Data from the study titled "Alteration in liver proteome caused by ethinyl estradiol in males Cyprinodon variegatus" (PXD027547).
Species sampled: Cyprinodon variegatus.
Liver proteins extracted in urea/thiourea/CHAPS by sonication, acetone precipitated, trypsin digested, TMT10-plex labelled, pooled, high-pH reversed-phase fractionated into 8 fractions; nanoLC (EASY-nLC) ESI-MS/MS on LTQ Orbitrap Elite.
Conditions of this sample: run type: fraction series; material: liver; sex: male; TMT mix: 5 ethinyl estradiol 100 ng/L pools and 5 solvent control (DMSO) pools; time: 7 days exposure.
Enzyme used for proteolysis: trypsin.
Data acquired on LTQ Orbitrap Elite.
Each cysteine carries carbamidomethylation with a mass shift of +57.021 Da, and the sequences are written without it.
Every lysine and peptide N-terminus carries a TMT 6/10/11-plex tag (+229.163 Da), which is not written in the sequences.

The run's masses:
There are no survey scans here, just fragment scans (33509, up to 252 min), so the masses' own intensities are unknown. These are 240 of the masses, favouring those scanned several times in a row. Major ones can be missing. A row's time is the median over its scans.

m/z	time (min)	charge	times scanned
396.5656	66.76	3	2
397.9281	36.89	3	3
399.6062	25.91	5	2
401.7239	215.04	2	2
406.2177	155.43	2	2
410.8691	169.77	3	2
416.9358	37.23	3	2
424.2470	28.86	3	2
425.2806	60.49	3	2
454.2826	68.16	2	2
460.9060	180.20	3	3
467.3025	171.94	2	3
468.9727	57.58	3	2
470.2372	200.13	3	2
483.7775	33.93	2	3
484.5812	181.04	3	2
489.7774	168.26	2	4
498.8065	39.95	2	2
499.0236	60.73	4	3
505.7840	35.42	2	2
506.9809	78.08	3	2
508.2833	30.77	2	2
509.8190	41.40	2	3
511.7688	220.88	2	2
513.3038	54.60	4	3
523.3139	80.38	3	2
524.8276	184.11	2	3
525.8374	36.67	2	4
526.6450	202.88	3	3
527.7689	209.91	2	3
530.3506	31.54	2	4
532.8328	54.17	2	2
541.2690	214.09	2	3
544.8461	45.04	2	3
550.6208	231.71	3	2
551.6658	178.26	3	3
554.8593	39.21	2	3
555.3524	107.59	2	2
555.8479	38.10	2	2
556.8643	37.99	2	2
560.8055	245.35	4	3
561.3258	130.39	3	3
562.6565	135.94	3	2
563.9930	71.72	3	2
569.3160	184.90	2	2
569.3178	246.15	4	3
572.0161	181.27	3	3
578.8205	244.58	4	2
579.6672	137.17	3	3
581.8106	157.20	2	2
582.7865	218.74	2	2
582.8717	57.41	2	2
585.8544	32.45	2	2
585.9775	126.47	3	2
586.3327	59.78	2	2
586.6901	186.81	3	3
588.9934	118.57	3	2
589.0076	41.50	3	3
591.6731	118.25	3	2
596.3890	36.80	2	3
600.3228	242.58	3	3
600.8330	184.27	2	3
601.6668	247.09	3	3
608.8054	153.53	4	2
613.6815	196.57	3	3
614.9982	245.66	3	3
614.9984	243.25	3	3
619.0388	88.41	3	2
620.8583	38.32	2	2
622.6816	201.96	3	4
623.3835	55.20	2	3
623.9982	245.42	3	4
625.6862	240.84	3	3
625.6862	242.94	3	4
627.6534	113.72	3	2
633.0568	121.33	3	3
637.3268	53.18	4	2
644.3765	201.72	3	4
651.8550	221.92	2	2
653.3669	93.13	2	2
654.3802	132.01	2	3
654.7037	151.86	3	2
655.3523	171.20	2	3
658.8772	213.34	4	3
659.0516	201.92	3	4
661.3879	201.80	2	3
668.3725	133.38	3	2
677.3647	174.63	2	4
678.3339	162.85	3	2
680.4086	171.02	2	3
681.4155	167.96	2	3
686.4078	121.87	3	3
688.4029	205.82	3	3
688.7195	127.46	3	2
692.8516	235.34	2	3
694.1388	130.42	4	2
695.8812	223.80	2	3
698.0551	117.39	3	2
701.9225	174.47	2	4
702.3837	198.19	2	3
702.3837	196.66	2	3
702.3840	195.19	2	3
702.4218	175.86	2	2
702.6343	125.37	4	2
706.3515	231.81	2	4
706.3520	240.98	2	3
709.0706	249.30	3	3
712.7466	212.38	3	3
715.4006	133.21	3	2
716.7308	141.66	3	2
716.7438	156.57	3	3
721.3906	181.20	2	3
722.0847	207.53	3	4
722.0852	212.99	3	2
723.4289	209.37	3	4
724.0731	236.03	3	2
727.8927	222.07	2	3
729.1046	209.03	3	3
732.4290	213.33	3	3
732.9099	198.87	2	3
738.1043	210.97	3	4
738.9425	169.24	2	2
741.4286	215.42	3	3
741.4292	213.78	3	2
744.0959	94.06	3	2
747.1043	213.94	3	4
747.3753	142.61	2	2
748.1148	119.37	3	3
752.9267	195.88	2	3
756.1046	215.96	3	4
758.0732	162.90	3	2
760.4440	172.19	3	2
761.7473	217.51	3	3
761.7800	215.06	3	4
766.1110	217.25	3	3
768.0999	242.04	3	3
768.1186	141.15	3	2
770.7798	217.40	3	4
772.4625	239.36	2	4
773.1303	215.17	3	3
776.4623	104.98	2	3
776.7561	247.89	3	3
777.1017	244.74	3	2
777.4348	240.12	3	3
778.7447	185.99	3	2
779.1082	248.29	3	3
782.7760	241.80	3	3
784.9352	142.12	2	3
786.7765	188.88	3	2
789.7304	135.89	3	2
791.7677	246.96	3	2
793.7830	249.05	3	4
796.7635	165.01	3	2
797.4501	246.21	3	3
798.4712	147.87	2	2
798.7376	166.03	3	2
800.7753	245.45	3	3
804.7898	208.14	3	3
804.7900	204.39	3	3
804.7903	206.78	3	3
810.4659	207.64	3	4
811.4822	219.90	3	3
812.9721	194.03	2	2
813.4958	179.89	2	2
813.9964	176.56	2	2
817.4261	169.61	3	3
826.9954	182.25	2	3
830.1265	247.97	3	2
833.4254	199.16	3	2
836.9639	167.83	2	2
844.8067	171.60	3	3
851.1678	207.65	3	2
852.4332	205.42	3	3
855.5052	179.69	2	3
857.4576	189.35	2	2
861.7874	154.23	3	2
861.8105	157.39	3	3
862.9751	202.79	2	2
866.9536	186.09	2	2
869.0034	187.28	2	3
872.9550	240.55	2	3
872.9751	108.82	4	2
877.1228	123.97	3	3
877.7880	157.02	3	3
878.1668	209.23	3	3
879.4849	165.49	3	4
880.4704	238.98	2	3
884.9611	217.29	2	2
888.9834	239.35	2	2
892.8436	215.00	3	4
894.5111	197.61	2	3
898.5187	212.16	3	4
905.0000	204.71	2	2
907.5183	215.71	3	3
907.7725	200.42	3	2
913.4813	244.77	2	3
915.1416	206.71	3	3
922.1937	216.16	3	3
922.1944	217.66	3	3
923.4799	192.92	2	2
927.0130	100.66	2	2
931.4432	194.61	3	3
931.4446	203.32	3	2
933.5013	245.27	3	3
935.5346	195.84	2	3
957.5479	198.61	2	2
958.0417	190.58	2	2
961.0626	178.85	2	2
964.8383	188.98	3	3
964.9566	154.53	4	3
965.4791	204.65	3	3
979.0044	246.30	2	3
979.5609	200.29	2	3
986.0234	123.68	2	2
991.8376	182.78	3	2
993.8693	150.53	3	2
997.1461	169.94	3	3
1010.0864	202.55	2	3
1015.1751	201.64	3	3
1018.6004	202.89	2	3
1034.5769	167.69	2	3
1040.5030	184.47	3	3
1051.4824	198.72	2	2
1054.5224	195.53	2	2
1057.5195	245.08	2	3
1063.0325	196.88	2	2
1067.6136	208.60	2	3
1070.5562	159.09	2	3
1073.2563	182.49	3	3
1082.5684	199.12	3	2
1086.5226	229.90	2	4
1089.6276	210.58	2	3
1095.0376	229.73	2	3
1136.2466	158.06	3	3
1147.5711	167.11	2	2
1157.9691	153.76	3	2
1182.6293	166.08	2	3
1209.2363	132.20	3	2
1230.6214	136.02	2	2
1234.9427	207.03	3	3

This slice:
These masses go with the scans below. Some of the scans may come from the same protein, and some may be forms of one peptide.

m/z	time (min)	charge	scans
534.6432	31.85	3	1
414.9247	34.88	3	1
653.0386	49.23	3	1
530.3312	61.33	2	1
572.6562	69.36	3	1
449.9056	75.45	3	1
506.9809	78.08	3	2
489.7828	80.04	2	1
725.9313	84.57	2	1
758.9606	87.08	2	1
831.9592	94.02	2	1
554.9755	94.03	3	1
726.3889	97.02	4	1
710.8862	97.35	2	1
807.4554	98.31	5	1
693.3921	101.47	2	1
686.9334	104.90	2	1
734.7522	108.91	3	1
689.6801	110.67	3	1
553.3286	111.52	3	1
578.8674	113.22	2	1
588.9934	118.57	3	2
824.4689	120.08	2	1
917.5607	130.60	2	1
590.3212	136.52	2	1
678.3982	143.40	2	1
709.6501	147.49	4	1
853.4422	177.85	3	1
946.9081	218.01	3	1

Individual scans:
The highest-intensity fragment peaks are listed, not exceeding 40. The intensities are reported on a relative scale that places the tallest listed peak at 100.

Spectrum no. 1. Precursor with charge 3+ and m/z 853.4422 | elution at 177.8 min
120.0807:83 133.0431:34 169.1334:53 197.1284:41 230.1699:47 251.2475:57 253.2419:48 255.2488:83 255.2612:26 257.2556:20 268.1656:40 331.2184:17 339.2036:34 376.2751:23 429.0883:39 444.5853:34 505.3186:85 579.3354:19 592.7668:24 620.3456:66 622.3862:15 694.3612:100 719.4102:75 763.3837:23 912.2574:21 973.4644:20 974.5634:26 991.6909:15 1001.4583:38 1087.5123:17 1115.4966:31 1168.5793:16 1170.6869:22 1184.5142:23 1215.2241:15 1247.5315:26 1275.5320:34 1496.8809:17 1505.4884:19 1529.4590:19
Peak assignments: 376.2751 [y(1)]; 505.3186 [y(2)]; 620.3456 [y(3)]; 719.4102 [y(4)]; 974.5634 [y(7)]; 1170.6869 [y(9)]; 331.2184 [b(1)]; 579.3354 [b(3)]; 694.3612 [b(4)]; 1001.4583 [b(6)]; 1115.4966 [b(7)]; 1275.5320 [b(8)]; 973.4644 [a(6)]; 1087.5123 [a(7)]; 1247.5315 [a(8)]; 169.1334 [int(PV-28)]; 197.1284 [int(PV)]; 268.1656 [int(PVA)]; 339.2036 [int(PVAA)]; 120.0807 [imm F]; 133.0431 [imm C(cam)]; 230.1699 [cleaved tag]
Top hit: TFTDCFNCLPVAAIVDEK - 0.99

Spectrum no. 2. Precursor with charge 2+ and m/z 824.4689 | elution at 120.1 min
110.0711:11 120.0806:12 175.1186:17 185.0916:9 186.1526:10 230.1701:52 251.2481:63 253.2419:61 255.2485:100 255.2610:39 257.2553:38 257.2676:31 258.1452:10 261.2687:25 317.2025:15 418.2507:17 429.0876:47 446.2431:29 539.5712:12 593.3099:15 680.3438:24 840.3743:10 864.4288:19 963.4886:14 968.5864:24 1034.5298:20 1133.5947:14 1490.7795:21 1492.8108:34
Peak assignments: 175.1186 [y(1)]; 968.5864 [y(9)]; 317.2025 [b(1)]; 446.2431 [b(2)]; 593.3099 [b(3)]; 680.3438 [b(4)]; 864.4288 [b(6)]; 963.4886 [b(7)]; 1034.5298 [b(8)]; 1133.5947 [b(9)]; 418.2507 [a(2)]; 258.1452 [int(SVA)]; 120.0806 [imm F]; 230.1701 [cleaved tag]
Top hit: SEFSPSVAVVQIR - 0.99

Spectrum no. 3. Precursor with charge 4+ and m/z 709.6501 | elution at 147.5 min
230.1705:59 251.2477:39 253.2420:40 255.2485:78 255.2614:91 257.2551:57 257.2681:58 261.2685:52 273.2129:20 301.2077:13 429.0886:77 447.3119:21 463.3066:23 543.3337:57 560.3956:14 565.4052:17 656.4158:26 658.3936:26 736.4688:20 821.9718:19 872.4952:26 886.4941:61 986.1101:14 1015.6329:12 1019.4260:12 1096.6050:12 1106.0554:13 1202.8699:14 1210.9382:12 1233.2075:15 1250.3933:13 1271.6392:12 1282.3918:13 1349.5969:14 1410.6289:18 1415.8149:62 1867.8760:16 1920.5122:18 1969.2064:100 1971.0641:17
Peak assignments: 463.3066 [y(2)]; 658.3936 [b(4)]; 886.4941 [b(6)]; 1415.8149 [b(9)]; 821.9718 [b(11)^2+]; 230.1705 [cleaved tag]
Top hit: VISELN(+0.98)GKDINEVMNSGLSK - 0.40; VISELNGKDIN(+0.98)EVMNSGLSK - 0.05
These differ only in where the modification sits.

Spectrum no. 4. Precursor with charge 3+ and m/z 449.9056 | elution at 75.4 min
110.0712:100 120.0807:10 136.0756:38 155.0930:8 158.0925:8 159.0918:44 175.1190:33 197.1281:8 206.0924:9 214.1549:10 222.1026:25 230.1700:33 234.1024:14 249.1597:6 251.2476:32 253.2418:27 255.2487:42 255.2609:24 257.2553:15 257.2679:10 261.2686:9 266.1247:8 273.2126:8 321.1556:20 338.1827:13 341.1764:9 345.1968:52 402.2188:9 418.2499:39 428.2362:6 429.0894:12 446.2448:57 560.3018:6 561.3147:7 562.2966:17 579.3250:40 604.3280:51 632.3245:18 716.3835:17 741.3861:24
Peak assignments: 175.1190 [y(1)]; 338.1827 [y(2)]; 579.3250 [y(4)]; 716.3835 [y(5)]; 345.1968 [b(1)]; 446.2448 [b(2)]; 632.3245 [b(3)]; 158.0925 [y(1)-17]; 321.1556 [y(2)-17]; 561.3147 [y(4)-18]; 562.2966 [y(4)-17]; 428.2362 [b(2)-18]; 418.2499 [a(2)]; 604.3280 [a(3)]; 266.1247 [int(HQ)]; 110.0712 [imm H]; 136.0756 [imm Y]; 159.0918 [imm W]; 230.1700 [cleaved tag]
Top hit: DTWHQLYR - 0.99

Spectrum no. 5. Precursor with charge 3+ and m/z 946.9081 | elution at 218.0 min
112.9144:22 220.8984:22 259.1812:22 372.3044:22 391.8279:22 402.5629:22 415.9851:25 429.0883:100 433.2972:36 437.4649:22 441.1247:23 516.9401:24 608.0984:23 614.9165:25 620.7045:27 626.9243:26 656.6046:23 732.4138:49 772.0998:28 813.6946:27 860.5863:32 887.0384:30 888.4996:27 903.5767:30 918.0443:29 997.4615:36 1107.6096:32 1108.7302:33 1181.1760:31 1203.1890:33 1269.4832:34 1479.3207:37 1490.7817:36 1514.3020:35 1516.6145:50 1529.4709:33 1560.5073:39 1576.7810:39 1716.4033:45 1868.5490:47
Peak assignments: 433.2972 [y(2)]; 1203.1890 [b(16)^2+]; 732.4138 [y(5)-18]
Top hit: VGM(+15.99)GHKPPIPEKLSTEGK picked at isotope +1 - 0.15; FVKCLIELLATM(+15.99)RLELGK picked at isotope +1 - 0.05; VGMGHKPP(+15.99)IPEKLSTEGK picked at isotope +1 - 0.05; VGMGHKPPIP(+15.99)EKLSTEGK picked at isotope +1 - 0.05

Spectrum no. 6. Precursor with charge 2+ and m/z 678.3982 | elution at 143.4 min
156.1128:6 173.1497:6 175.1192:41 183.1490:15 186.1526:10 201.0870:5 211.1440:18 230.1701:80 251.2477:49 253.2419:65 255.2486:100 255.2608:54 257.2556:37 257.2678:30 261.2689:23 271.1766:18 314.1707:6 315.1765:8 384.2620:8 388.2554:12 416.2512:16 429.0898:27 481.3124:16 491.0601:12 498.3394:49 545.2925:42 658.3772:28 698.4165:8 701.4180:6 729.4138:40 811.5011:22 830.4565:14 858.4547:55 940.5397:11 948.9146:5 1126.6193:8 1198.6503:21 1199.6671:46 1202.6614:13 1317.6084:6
Peak assignments: 175.1192 [y(1)]; 498.3394 [y(4)]; 698.4165 [y(6)]; 811.5011 [y(7)]; 940.5397 [y(8)]; 416.2512 [b(1)]; 545.2925 [b(2)]; 658.3772 [b(3)]; 729.4138 [b(4)]; 858.4547 [b(5)]; 271.1766 [y(2)-17]; 384.2620 [y(3)-17]; 481.3124 [y(4)-17]; 388.2554 [a(1)]; 701.4180 [a(4)]; 830.4565 [a(5)]; 314.1707 [int(ELA)]; 230.1701 [cleaved tag]
Top hit: WELAEPLIR - 0.99

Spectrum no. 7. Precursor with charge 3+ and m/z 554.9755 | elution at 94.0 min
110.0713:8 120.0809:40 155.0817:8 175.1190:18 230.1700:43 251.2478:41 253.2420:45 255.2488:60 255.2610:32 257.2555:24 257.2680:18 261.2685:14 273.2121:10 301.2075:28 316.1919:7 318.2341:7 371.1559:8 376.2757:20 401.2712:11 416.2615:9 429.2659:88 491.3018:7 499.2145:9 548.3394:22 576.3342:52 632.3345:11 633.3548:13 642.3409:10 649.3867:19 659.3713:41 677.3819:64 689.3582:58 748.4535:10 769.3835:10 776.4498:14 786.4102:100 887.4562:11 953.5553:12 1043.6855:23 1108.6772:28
Peak assignments: 175.1190 [y(1)]; 416.2615 [y(3)]; 632.3345 [y(5)]; 689.3582 [y(6)]; 786.4102 [y(7)]; 887.4562 [y(8)]; 301.2075 [b(1)]; 429.2659 [b(2)]; 576.3342 [b(3)]; 677.3819 [b(4)]; 776.4498 [b(5)]; 769.3835 [y(7)-17]; 659.3713 [b(4)-18]; 273.2121 [a(1)]; 401.2712 [a(2)]; 548.3394 [a(3)]; 649.3867 [a(4)]; 748.4535 [a(5)]; 155.0817 [int(PG)]; 371.1559 [int(PGSE)]; 499.2145 [int(PGSEQ)]; 120.0809 [imm F]; 230.1700 [cleaved tag]
Top hit: AQFTVTPGSEQIR - 0.99

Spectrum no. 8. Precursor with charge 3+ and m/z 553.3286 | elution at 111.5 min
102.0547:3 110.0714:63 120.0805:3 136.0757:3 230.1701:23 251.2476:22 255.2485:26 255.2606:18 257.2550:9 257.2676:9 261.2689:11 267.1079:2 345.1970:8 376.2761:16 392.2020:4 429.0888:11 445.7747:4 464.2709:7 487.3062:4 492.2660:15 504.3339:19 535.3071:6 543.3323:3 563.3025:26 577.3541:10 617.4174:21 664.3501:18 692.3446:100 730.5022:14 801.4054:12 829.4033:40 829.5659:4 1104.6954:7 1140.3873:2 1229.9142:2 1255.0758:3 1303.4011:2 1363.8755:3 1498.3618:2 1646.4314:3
Peak assignments: 376.2761 [y(1)]; 504.3339 [y(2)]; 617.4174 [y(3)]; 730.5022 [y(4)]; 829.5659 [y(5)]; 345.1970 [b(1)]; 492.2660 [b(2)]; 563.3025 [b(3)]; 692.3446 [b(4)]; 829.4033 [b(5)]; 487.3062 [y(2)-17]; 464.2709 [a(2)]; 535.3071 [a(3)]; 664.3501 [a(4)]; 801.4054 [a(5)]; 267.1079 [int(EH)]; 102.0547 [imm E]; 110.0714 [imm H]; 120.0805 [imm F]; 230.1701 [cleaved tag]
Top hit: DFAEHVLLQK - 0.99

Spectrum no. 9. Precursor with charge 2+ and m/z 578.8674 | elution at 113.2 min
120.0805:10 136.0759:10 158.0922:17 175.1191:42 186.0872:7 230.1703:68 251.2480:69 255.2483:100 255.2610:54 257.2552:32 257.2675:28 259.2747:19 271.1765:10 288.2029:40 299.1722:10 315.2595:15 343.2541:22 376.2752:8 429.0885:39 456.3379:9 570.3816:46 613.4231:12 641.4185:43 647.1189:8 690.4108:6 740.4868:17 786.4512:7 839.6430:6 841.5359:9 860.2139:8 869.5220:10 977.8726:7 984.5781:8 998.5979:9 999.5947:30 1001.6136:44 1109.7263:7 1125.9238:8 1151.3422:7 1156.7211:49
Peak assignments: 175.1191 [y(1)]; 288.2029 [y(2)]; 343.2541 [b(1)]; 456.3379 [b(2)]; 570.3816 [b(3)]; 641.4185 [b(4)]; 740.4868 [b(5)]; 869.5220 [b(6)]; 158.0922 [y(1)-17]; 271.1765 [y(2)-17]; 315.2595 [a(1)]; 613.4231 [a(4)]; 841.5359 [a(6)]; 1156.7211 [parent]; 299.1722 [int(INA)]; 230.1703 [cleaved tag]
Top hit: LINAVELR - 0.99

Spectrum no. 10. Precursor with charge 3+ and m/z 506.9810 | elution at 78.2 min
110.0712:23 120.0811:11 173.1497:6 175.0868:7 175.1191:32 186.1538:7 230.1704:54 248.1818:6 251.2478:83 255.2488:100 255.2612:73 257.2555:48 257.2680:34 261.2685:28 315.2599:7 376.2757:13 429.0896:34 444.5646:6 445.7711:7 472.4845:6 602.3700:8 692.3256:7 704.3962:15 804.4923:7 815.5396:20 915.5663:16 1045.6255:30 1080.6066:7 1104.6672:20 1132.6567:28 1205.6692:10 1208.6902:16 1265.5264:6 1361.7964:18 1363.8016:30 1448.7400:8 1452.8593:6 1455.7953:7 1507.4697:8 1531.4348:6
Peak assignments: 175.1191 [y(1)]; 704.3962 [y(6)]; 815.5396 [b(3)]; 1045.6255 [b(5)]; 1132.6567 [b(6)]; 315.2599 [a(1)]; 1104.6672 [a(6)]; 230.1704 [cleaved tag]
Top hit: LKDTESVIR - 0.95

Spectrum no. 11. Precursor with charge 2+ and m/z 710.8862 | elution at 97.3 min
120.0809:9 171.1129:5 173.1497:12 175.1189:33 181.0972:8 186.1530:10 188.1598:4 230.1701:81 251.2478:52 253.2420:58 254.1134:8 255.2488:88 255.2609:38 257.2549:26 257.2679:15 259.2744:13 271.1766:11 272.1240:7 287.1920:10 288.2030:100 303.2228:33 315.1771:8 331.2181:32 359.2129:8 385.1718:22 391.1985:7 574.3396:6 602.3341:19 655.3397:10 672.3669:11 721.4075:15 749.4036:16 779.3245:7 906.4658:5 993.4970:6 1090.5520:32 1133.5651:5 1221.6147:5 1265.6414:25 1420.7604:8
Peak assignments: 175.1189 [y(1)]; 288.2030 [y(2)]; 672.3669 [y(6)]; 906.4658 [y(8)]; 993.4970 [y(9)]; 1090.5520 [y(10)]; 331.2181 [b(1)]; 602.3341 [b(4)]; 749.4036 [b(5)]; 1133.5651 [b(9)]; 271.1766 [y(2)-17]; 655.3397 [y(6)-17]; 303.2228 [a(1)]; 574.3396 [a(4)]; 721.4075 [a(5)]; 1420.7604 [parent]; 254.1134 [int(PSS-18)]; 272.1240 [int(PSS)]; 385.1718 [int(PTAD)]; 120.0809 [imm F]; 230.1701 [cleaved tag]
Top hit: TPSSFPTADLR - 0.99

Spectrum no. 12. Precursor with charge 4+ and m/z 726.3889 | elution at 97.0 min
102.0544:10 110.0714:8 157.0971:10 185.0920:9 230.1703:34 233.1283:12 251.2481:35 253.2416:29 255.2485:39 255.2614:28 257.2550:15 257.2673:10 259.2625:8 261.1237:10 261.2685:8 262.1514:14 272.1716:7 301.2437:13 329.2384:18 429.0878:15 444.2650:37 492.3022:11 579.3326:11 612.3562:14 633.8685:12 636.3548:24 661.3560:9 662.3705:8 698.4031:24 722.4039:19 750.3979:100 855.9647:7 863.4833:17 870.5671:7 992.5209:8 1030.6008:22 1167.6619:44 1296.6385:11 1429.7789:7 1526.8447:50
Peak assignments: 272.1716 [y(2)]; 870.5671 [y(5)]; 1030.6008 [y(6)]; 1167.6619 [y(7)]; 633.8685 [y(8)^2+]; 1526.8447 [y(10)]; 855.9647 [y(12)^2+]; 329.2384 [b(1)]; 492.3022 [b(2)]; 579.3326 [b(3)]; 636.3548 [b(4)]; 750.3979 [b(5)]; 863.4833 [b(6)]; 992.5209 [b(7)]; 301.2437 [a(1)]; 722.4039 [a(5)]; 157.0971 [int(PS-28)]; 185.0920 [int(PS)]; 233.1283 [int(PY-28)]; 261.1237 [int(PY)]; 102.0544 [imm E]; 110.0714 [imm H]; 230.1703 [cleaved tag]
Top hit: VYSGNIEAEPSPYVHCIQKPR - 0.99

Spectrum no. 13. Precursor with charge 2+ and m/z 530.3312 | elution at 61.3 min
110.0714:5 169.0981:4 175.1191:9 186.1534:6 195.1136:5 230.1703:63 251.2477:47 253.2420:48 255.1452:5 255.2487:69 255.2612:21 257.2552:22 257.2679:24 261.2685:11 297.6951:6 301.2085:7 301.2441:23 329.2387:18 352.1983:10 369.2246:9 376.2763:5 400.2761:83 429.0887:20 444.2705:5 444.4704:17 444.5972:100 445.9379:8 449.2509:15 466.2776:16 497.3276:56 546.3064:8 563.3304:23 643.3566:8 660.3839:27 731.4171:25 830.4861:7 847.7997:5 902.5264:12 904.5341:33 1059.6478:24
Peak assignments: 175.1191 [y(1)]; 369.2246 [y(3)]; 466.2776 [y(4)]; 563.3304 [y(5)]; 660.3839 [y(6)]; 731.4171 [y(7)]; 329.2387 [b(1)]; 400.2761 [b(2)]; 497.3276 [b(3)]; 255.1452 [y(2)-17]; 352.1983 [y(3)-17]; 449.2509 [y(4)-17]; 546.3064 [y(5)-17]; 643.3566 [y(6)-17]; 301.2441 [a(1)]; 1059.6478 [parent]; 230.1703 [cleaved tag]
Top hit: VAPPPPPR - 0.99

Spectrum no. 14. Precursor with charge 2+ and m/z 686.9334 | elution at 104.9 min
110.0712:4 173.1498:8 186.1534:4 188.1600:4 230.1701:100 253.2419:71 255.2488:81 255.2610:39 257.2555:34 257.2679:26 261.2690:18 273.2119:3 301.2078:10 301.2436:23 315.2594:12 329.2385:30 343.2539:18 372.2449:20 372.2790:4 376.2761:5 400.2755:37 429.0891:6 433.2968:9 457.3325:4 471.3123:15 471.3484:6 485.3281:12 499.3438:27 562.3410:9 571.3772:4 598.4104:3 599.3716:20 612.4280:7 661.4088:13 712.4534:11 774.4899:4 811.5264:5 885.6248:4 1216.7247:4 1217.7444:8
Peak assignments: 376.2761 [y(1)]; 433.2968 [y(2)]; 562.3410 [y(3)]; 661.4088 [y(4)]; 774.4899 [y(5)]; 343.2539 [b(1)]; 471.3123 [b(2)]; 599.3716 [b(3)]; 712.4534 [b(4)]; 811.5264 [b(5)]; 315.2594 [a(1)]; 571.3772 [a(3)]; 230.1701 [cleaved tag]
Top hit: IQQIVEGK - 0.99

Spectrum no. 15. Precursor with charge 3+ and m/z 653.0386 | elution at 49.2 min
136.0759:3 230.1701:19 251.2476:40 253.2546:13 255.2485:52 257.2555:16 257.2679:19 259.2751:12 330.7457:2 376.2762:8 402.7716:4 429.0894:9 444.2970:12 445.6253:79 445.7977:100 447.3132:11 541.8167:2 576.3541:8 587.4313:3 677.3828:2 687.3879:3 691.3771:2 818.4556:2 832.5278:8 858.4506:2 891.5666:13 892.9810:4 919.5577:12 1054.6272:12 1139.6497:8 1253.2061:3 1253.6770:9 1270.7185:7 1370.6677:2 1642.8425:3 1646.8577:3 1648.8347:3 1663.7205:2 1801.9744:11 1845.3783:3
Peak assignments: 376.2762 [y(1)]; 447.3132 [y(2)]; 576.3541 [y(3)]; 818.4556 [y(5)]; 1370.6677 [y(11)]; 587.4313 [b(1)]; 832.5278 [b(4)]; 919.5577 [b(5)]; 541.8167 [b(6)^2+]; 1139.6497 [b(7)]; 1253.6770 [b(8)]; 691.3771 [b(9)^2+]; 687.3879 [y(4)-17]; 858.4506 [y(6)-17]; 891.5666 [a(5)]; 136.0759 [imm Y]; 230.1701 [cleaved tag]
Top hit: KTGSSYGNQEAK - 0.99

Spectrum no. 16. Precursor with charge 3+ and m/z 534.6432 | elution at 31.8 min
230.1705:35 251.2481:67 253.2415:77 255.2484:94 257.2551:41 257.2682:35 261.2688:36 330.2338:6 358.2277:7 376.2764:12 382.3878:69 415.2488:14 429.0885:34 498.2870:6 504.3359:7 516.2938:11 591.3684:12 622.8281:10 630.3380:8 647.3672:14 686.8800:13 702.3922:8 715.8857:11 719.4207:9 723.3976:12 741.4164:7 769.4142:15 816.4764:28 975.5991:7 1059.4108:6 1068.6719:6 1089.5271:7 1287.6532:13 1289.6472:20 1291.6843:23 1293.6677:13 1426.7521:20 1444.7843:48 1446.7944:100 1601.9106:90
Peak assignments: 376.2764 [y(1)]; 504.3359 [y(2)]; 591.3684 [y(3)]; 719.4207 [y(4)]; 816.4764 [y(5)]; 358.2277 [b(2)]; 415.2488 [b(3)]; 516.2938 [b(4)]; 630.3380 [b(5)]; 702.3922 [y(4)-17]; 498.2870 [b(4)-18]; 769.4142 [b(6)-17]; 330.2338 [a(2)]; 1601.9106 [parent]; 230.1705 [cleaved tag]
Top hit: GAGTNRPQSQK - 0.90

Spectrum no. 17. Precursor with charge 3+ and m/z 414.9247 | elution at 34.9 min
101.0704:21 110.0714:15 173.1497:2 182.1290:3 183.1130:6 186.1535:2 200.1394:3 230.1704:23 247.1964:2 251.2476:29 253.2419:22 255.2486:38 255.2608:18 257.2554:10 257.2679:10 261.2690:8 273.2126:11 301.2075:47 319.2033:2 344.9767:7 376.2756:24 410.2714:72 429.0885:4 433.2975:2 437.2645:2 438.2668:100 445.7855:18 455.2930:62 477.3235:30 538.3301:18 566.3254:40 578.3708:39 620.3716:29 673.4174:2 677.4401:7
Peak assignments: 376.2756 [y(1)]; 477.3235 [y(2)]; 578.3708 [y(3)]; 677.4401 [y(4)]; 301.2075 [b(1)]; 438.2668 [b(2)]; 566.3254 [b(3)]; 273.2126 [a(1)]; 410.2714 [a(2)]; 538.3301 [a(3)]; 101.0704 [imm Q]; 110.0714 [imm H]; 230.1704 [cleaved tag]
Top hit: AHQVTTK - 0.99

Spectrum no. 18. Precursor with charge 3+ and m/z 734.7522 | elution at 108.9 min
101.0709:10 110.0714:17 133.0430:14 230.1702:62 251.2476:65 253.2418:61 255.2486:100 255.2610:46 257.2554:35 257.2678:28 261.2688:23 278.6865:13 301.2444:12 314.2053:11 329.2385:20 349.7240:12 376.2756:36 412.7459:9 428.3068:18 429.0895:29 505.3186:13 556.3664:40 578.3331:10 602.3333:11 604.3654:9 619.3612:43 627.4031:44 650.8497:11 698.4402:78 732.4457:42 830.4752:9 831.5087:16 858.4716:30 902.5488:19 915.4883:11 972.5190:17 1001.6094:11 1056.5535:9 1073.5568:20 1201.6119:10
Peak assignments: 376.2756 [y(1)]; 505.3186 [y(2)]; 619.3612 [y(3)]; 732.4457 [y(4)]; 831.5087 [y(5)]; 902.5488 [y(6)]; 1001.6094 [y(7)]; 329.2385 [b(1)]; 428.3068 [b(2)]; 556.3664 [b(3)]; 627.4031 [b(4)]; 698.4402 [b(5)]; 858.4716 [b(6)]; 915.4883 [b(7)]; 972.5190 [b(8)]; 1073.5568 [b(9)]; 1201.6119 [b(10)]; 602.3333 [y(3)-17]; 301.2444 [a(1)]; 830.4752 [a(6)]; 101.0709 [imm Q]; 133.0430 [imm C(cam)]; 230.1702 [cleaved tag]
Top hit: VVQAACGGTQVAVLNEK - 0.99

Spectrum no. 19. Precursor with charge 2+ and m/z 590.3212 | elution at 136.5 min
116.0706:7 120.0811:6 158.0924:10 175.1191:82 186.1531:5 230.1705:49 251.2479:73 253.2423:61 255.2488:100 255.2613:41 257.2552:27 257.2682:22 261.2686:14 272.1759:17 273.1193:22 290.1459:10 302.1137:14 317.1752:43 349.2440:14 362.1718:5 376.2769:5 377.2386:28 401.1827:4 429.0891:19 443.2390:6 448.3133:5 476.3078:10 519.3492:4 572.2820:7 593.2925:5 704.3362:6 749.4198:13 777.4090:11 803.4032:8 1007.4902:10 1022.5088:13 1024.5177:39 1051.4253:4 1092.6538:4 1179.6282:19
Peak assignments: 175.1191 [y(1)]; 290.1459 [y(2)]; 704.3362 [y(5)]; 803.4032 [y(6)]; 377.2386 [b(1)]; 476.3078 [b(2)]; 777.4090 [b(4)]; 158.0924 [y(1)-17]; 273.1193 [y(2)-17]; 572.2820 [y(4)-17]; 349.2440 [a(1)]; 448.3133 [a(2)]; 749.4198 [a(4)]; 1179.6282 [parent]; 401.1827 [int(VDW)]; 120.0811 [imm F]; 230.1705 [cleaved tag]
Top hit: FVDWIDR - 0.99

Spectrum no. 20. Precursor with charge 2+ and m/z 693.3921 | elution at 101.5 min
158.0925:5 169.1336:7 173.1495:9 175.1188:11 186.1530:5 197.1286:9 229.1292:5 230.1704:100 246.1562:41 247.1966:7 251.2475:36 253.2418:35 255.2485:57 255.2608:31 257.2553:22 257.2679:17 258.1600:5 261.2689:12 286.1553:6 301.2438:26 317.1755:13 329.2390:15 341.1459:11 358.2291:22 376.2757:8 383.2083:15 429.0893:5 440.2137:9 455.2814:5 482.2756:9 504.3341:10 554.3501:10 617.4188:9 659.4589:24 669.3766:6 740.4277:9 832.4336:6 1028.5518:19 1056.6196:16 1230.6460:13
Peak assignments: 175.1188 [y(1)]; 246.1562 [y(2)]; 832.4336 [y(7)]; 1028.5518 [y(9)]; 358.2291 [b(1)]; 455.2814 [b(2)]; 554.3501 [b(3)]; 740.4277 [b(4)]; 158.0925 [y(1)-17]; 229.1292 [y(2)-17]; 230.1704 [cleaved tag]
Top hit: QPVWVVSDAR - 0.99

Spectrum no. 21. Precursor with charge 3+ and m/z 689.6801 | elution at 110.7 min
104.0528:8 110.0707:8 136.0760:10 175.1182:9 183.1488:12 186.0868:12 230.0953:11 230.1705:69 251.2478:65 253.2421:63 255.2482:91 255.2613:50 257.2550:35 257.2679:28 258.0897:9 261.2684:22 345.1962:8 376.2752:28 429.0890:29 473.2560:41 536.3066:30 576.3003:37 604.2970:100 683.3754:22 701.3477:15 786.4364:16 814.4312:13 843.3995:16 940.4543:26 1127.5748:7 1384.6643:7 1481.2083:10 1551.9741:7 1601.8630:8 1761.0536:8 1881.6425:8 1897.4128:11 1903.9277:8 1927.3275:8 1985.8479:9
Peak assignments: 376.2752 [y(1)]; 536.3066 [y(2)]; 683.3754 [y(3)]; 843.3995 [y(4)]; 940.4543 [y(5)]; 345.1962 [b(1)]; 473.2560 [b(3)]; 604.2970 [b(4)]; 701.3477 [b(5)]; 814.4312 [b(6)]; 1127.5748 [b(9)]; 1384.6643 [b(11)]; 576.3003 [a(4)]; 786.4364 [a(6)]; 104.0528 [imm M]; 230.1705 [cleaved tag]
Top hit: DAGMPIQGQPCFCK - 0.99

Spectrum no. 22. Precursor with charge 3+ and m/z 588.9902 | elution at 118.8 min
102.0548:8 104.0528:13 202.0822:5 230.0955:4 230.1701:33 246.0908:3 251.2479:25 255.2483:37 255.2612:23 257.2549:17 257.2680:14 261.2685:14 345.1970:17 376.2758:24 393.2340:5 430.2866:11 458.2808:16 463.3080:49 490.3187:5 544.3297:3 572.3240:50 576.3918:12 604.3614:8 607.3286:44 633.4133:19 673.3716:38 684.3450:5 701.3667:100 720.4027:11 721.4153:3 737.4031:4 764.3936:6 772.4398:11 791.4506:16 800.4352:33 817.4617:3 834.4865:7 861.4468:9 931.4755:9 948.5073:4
Peak assignments: 376.2758 [y(1)]; 463.3080 [y(2)]; 576.3918 [y(3)]; 633.4133 [y(4)]; 834.4865 [y(6)]; 345.1970 [b(1)]; 458.2808 [b(2)]; 572.3240 [b(3)]; 701.3667 [b(4)]; 800.4352 [b(5)]; 931.4755 [b(6)]; 817.4617 [y(6)-17]; 948.5073 [y(7)-17]; 684.3450 [b(4)-17]; 430.2866 [a(2)]; 544.3297 [a(3)]; 673.3716 [a(4)]; 772.4398 [a(5)]; 202.0822 [int(NS)]; 246.0908 [int(MN)]; 102.0548 [imm E]; 104.0528 [imm M]; 230.1701 [cleaved tag]
Top hit: DINEVMNSGLSK - 0.99

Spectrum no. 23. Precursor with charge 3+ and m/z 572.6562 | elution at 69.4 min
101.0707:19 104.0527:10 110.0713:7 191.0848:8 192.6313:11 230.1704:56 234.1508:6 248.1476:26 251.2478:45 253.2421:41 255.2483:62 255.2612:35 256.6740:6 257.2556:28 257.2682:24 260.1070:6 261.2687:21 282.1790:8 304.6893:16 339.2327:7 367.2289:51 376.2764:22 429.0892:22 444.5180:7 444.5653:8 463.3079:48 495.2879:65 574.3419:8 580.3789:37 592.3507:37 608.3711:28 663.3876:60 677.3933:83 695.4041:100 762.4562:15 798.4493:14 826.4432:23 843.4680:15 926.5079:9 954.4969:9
Peak assignments: 376.2764 [y(1)]; 463.3079 [y(2)]; 592.3507 [y(3)]; 663.3876 [y(4)]; 762.4562 [y(5)]; 367.2289 [b(1)]; 495.2879 [b(2)]; 248.1476 [b(2)^2+]; 608.3711 [b(3)]; 304.6893 [b(3)^2+]; 695.4041 [b(4)]; 826.4432 [b(5)]; 954.4969 [b(6)]; 574.3419 [y(3)-18]; 677.3933 [b(4)-18]; 339.2327 [a(1)]; 580.3789 [a(3)]; 798.4493 [a(5)]; 926.5079 [a(6)]; 260.1070 [int(MQ)]; 101.0707 [imm Q]; 104.0527 [imm M]; 110.0713 [imm H]; 230.1704 [cleaved tag]
Top hit: HQISMQVAESK - 0.99

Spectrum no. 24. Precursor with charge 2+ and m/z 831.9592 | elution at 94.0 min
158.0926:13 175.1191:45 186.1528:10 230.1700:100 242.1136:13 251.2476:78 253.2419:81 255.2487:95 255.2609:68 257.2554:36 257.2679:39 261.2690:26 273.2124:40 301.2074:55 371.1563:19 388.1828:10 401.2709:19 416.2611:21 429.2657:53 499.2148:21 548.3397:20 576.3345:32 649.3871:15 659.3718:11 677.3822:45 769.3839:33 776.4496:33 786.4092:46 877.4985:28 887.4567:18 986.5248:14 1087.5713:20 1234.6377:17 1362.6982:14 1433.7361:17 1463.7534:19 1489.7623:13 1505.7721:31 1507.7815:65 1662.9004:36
Same neutral mass as scan 7, in a different charge state and at about the same time. The peaks in common include scan 7's b(2), b(3), b(4), b(5), y(1), y(3), y(7) and y(8).
Peak assignments: 175.1191 [y(1)]; 416.2611 [y(3)]; 786.4092 [y(7)]; 887.4567 [y(8)]; 986.5248 [y(9)]; 1087.5713 [y(10)]; 1234.6377 [y(11)]; 1362.6982 [y(12)]; 301.2074 [b(1)]; 429.2657 [b(2)]; 576.3345 [b(3)]; 677.3822 [b(4)]; 776.4496 [b(5)]; 877.4985 [b(6)]; 158.0926 [y(1)-17]; 769.3839 [y(7)-17]; 659.3718 [b(4)-18]; 273.2124 [a(1)]; 401.2709 [a(2)]; 548.3397 [a(3)]; 649.3871 [a(4)]; 1662.9004 [parent]; 242.1136 [int(PGS)]; 371.1563 [int(PGSE)]; 499.2148 [int(PGSEQ)]; 230.1700 [cleaved tag]
Top hit: AQFTVTPGSEQIR - 0.99

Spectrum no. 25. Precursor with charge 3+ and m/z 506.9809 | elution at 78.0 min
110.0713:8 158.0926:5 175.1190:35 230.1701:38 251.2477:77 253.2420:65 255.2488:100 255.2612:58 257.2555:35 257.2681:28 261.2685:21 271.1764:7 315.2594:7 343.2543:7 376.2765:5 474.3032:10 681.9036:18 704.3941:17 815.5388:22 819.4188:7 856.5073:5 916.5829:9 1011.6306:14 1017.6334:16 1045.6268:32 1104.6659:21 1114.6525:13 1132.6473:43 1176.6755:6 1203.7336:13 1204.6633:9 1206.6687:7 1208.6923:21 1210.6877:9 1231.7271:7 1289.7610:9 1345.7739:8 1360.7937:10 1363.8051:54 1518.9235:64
The same precursor as scan 10 and at about the same time. Recurring here: scan 10's b(3), b(5), b(6), y(1) and y(6).
Peak assignments: 175.1190 [y(1)]; 474.3032 [y(4)]; 704.3941 [y(6)]; 819.4188 [y(7)]; 1176.6755 [y(8)]; 343.2543 [b(1)]; 815.5388 [b(3)]; 916.5829 [b(4)]; 1045.6268 [b(5)]; 1132.6473 [b(6)]; 1231.7271 [b(7)]; 158.0926 [y(1)-17]; 271.1764 [y(2)-17]; 1114.6525 [b(6)-18]; 315.2594 [a(1)]; 1017.6334 [a(5)]; 1104.6659 [a(6)]; 1203.7336 [a(7)]; 1518.9235 [parent]; 230.1701 [cleaved tag]
Top hit: LKDTESVIR - 0.99

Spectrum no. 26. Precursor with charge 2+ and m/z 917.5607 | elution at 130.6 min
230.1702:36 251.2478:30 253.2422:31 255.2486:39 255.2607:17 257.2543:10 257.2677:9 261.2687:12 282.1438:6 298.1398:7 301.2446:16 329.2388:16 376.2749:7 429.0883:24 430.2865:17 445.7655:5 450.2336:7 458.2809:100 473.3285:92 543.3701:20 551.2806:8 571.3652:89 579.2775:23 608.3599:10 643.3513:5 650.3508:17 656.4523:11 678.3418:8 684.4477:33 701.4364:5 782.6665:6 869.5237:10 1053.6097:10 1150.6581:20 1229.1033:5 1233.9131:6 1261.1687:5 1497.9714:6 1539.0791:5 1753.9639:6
Peak assignments: 376.2749 [y(1)]; 473.3285 [y(2)]; 701.4364 [y(4)]; 869.5237 [y(6)]; 1053.6097 [y(8)]; 1150.6581 [y(9)]; 329.2388 [b(1)]; 458.2809 [b(2)]; 571.3652 [b(3)]; 684.4477 [b(4)]; 301.2446 [a(1)]; 430.2865 [a(2)]; 543.3701 [a(3)]; 656.4523 [a(4)]; 282.1438 [int(PPS)]; 298.1398 [int(PAE)]; 450.2336 [int(PPSPA)]; 579.2775 [int(PPSPAE)]; 230.1702 [cleaved tag]
Top hit: VELIPPSPAEVPK - 0.99

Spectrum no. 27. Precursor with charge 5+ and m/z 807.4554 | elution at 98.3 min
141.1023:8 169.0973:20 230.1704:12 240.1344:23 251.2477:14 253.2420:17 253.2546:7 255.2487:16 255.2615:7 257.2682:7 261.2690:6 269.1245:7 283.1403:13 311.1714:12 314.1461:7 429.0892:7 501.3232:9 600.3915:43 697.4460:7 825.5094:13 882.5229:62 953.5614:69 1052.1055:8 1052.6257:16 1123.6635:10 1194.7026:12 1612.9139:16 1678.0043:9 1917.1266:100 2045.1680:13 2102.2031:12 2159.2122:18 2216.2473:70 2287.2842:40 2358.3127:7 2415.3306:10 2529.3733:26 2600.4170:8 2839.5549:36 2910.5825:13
Peak assignments: 1678.0043 [y(8)]; 1917.1266 [y(11)]; 2045.1680 [y(13)]; 2102.2031 [y(14)]; 2159.2122 [y(15)]; 2216.2473 [y(16)]; 2287.2842 [y(17)]; 2358.3127 [y(18)]; 2415.3306 [y(19)]; 2529.3733 [y(21)]; 2600.4170 [y(22)]; 2839.5549 [y(25)]; 2910.5825 [y(26)]; 501.3232 [b(3)]; 600.3915 [b(4)]; 697.4460 [b(5)]; 825.5094 [b(7)]; 882.5229 [b(8)]; 953.5614 [b(9)]; 1052.6257 [b(10)]; 1123.6635 [b(11)]; 1194.7026 [b(12)]; 141.1023 [int(PA-28)]; 169.0973 [int(PA)]; 240.1344 [int(AAP)]; 283.1403 [int(PAGG)]; 311.1714 [int(AAPA)]; 230.1704 [cleaved tag]
Top hit: LASVPAGGAVAAPAAAGGGAAGGGGAPAAAEEKKEEK - 0.99

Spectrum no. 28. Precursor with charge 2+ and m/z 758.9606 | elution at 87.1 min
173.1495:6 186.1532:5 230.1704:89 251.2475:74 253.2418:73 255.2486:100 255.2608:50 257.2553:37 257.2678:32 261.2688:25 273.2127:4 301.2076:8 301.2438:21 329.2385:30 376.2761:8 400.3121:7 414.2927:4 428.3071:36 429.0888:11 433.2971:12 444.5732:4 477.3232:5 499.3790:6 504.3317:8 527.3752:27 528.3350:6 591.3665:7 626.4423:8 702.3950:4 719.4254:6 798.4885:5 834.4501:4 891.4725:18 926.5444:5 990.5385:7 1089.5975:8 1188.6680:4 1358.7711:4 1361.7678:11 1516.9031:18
Peak assignments: 376.2761 [y(1)]; 433.2971 [y(2)]; 504.3317 [y(3)]; 591.3665 [y(4)]; 719.4254 [y(5)]; 834.4501 [y(6)]; 891.4725 [y(7)]; 990.5385 [y(8)]; 1089.5975 [y(9)]; 1188.6680 [y(10)]; 329.2385 [b(1)]; 428.3071 [b(2)]; 527.3752 [b(3)]; 626.4423 [b(4)]; 798.4885 [b(6)]; 926.5444 [b(7)]; 702.3950 [y(5)-17]; 301.2438 [a(1)]; 400.3121 [a(2)]; 499.3790 [a(3)]; 1516.9031 [parent]; 230.1704 [cleaved tag]
Top hit: VVVVGDQSAGK - 0.99

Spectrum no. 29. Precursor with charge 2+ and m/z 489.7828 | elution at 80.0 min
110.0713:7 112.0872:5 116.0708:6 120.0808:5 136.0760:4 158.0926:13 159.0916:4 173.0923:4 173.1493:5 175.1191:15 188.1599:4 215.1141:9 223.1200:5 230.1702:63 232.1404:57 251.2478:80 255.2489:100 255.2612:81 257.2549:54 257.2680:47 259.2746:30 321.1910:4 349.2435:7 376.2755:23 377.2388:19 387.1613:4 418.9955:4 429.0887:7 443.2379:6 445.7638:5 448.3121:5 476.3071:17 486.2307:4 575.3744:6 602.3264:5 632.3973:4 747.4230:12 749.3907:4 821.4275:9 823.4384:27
Peak assignments: 175.1191 [y(1)]; 232.1404 [y(2)]; 602.3264 [y(6)]; 377.2388 [b(1)]; 476.3071 [b(2)]; 575.3744 [b(3)]; 632.3973 [b(4)]; 747.4230 [b(5)]; 158.0926 [y(1)-17]; 215.1141 [y(2)-17]; 387.1613 [y(4)-17]; 486.2307 [y(5)-17]; 349.2435 [a(1)]; 448.3121 [a(2)]; 112.0872 [imm R-17]; 120.0808 [imm F]; 230.1702 [cleaved tag]
Top hit: FVVGDGR - 0.99

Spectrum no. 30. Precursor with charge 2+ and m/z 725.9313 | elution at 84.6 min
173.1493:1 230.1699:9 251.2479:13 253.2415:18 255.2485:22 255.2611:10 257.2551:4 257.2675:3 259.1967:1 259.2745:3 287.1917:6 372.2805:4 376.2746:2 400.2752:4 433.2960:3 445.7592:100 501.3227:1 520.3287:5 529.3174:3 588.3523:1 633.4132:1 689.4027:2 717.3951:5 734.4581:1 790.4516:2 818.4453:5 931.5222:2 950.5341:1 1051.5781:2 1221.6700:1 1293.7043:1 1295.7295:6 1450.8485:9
Peak assignments: 376.2746 [y(1)]; 433.2960 [y(2)]; 520.3287 [y(3)]; 633.4132 [y(4)]; 734.4581 [y(5)]; 950.5341 [y(7)]; 1051.5781 [y(8)]; 287.1917 [b(1)]; 400.2752 [b(2)]; 501.3227 [b(3)]; 588.3523 [b(4)]; 717.3951 [b(5)]; 818.4453 [b(6)]; 931.5222 [b(7)]; 259.1967 [a(1)]; 372.2805 [a(2)]; 689.4027 [a(5)]; 790.4516 [a(6)]; 1450.8485 [parent]; 230.1699 [cleaved tag]
Top hit: GITSETISGK - 0.99

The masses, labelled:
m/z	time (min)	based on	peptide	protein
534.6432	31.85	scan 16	GAGTNRPQSQK	Polypeptide N-acetylgalactosaminyltransferase (A0A3Q2DXK6)
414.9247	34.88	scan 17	AHQVTTK	Dynamin-like GTPase OPA1, mitochondrial (A0A3Q2C9K0)
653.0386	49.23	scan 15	KTGSSYGNQEAK	1-acylglycerol-3-phosphate O-acyltransferase 3 (A0A3Q2D6Z4)
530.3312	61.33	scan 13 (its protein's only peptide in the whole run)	VAPPPPPR	RNA binding motif protein 4.3 (A0A3Q2CN38) (rests on one peptide)
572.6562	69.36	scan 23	HQISMQVAESK	1-acylglycerol-3-phosphate O-acyltransferase 3 (A0A3Q2D6Z4)
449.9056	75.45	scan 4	DTWHQLYR	Dynamin-like GTPase OPA1, mitochondrial (A0A3Q2C9K0)
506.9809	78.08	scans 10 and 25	LKDTESVIR	Dynamin-like GTPase OPA1, mitochondrial (A0A3Q2C9K0)
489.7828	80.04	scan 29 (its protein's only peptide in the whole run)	FVVGDGR	Protein-L-isoaspartate O-methyltransferase (A0A3Q2E0W0) (rests on one peptide)
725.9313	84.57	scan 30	GITSETISGK	Plasminogen (A0A3Q2D697)
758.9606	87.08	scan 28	VVVVGDQSAGK	Dynamin-like GTPase OPA1, mitochondrial (A0A3Q2C9K0)
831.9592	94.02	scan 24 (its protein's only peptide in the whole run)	AQFTVTPGSEQIR	Aconitate hydratase, mitochondrial (A0A3Q2CT81) (rests on one peptide)
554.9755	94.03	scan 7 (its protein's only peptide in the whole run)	AQFTVTPGSEQIR	Aconitate hydratase, mitochondrial (A0A3Q2CT81) (rests on one peptide)
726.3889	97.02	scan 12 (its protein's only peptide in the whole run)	VYSGNIEAEPSPYVHCIQKPR	Retinoic acid receptor responder protein 2 (A0A3Q2D8T0) (rests on one peptide)
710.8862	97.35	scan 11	TPSSFPTADLR	Plasminogen (A0A3Q2D697)
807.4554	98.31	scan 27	LASVPAGGAVAAPAAAGGGAAGGGGAPAAAEEKKEEK	Large ribosomal subunit protein P2 (A0A3Q2CU71)
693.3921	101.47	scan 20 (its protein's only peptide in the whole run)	QPVWVVSDAR	Phosphomevalonate kinase (A0A3Q2CAQ9) (rests on one peptide)
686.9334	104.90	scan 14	IQQIVEGK	Dynamin-like GTPase OPA1, mitochondrial (A0A3Q2C9K0)
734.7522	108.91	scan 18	VVQAACGGTQVAVLNEK	RCC1 like (A0A3Q2CFD9)
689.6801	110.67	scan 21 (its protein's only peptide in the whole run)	DAGMPIQGQPCFCK	AGO2 (rests on one peptide)
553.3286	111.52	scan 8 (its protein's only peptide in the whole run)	DFAEHVLLQK	N-acylneuraminate cytidylyltransferase (A0A3Q2CD93) (rests on one peptide)
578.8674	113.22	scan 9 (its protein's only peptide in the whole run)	LINAVELR	Methionine--tRNA ligase, cytoplasmic (A0A3Q2GFU8) (rests on one peptide)
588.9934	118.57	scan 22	DINEVMNSGLSK	Large ribosomal subunit protein P2 (A0A3Q2CU71)
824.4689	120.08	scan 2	SEFSPSVAVVQIR	RCC1 like (A0A3Q2CFD9)
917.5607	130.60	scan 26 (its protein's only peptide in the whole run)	VELIPPSPAEVPK	ATP synthase subunit g (A0A3Q2EH72) (rests on one peptide)
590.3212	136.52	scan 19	FVDWIDR	Plasminogen (A0A3Q2D697)
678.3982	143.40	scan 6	WELAEPLIR	Polypeptide N-acetylgalactosaminyltransferase (A0A3Q2DXK6)
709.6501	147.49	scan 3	VISELN(+0.98)GKDINEVMNSGLSK (only a guess)	Large ribosomal subunit protein P2 (A0A3Q2CU71), if the peptide is right
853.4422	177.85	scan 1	TFTDCFNCLPVAAIVDEK	Serine/threonine-protein phosphatase (A0A3Q2E9D9)
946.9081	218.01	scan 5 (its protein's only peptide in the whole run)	VGM(+15.99)GHKPPIPEKLSTEGK picked at isotope +1 (only a guess)	Mitogen-activated protein kinase kinase kinase 4 (A0A3Q2E3B9), if the peptide is right (rests on one peptide)

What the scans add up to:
- Scans 2 and 18: 2 peptides of RCC1 like (A0A3Q2CFD9). These scans cover residues 121-137 and 171-183 of its 247 residues.
- Scans 4, 10, 14, 17, 25 and 28: 5 peptides of Dynamin-like GTPase OPA1, mitochondrial (A0A3Q2C9K0). These scans cover residues 363-373, 554-561, 608-614, 828-836 and 907-914 of its 1032 residues.
- Scans 6 and 16: 2 peptides of Polypeptide N-acetylgalactosaminyltransferase (A0A3Q2DXK6). These scans cover residues 473-492 of its 568 residues.
- Scans 11, 19 and 30: 3 peptides of Plasminogen (A0A3Q2D697). These scans cover residues 380-389, 405-415 and 788-794 of its 799 residues.
- Scans 15 and 23: 2 peptides of 1-acylglycerol-3-phosphate O-acyltransferase 3 (A0A3Q2D6Z4). These scans cover residues 185-195 and 363-374 of its 377 residues.
- Scans 22 and 27: 2 peptides of Large ribosomal subunit protein P2 (A0A3Q2CU71). These scans cover residues 50-98 of its 115 residues. Scan 3 may belong here too.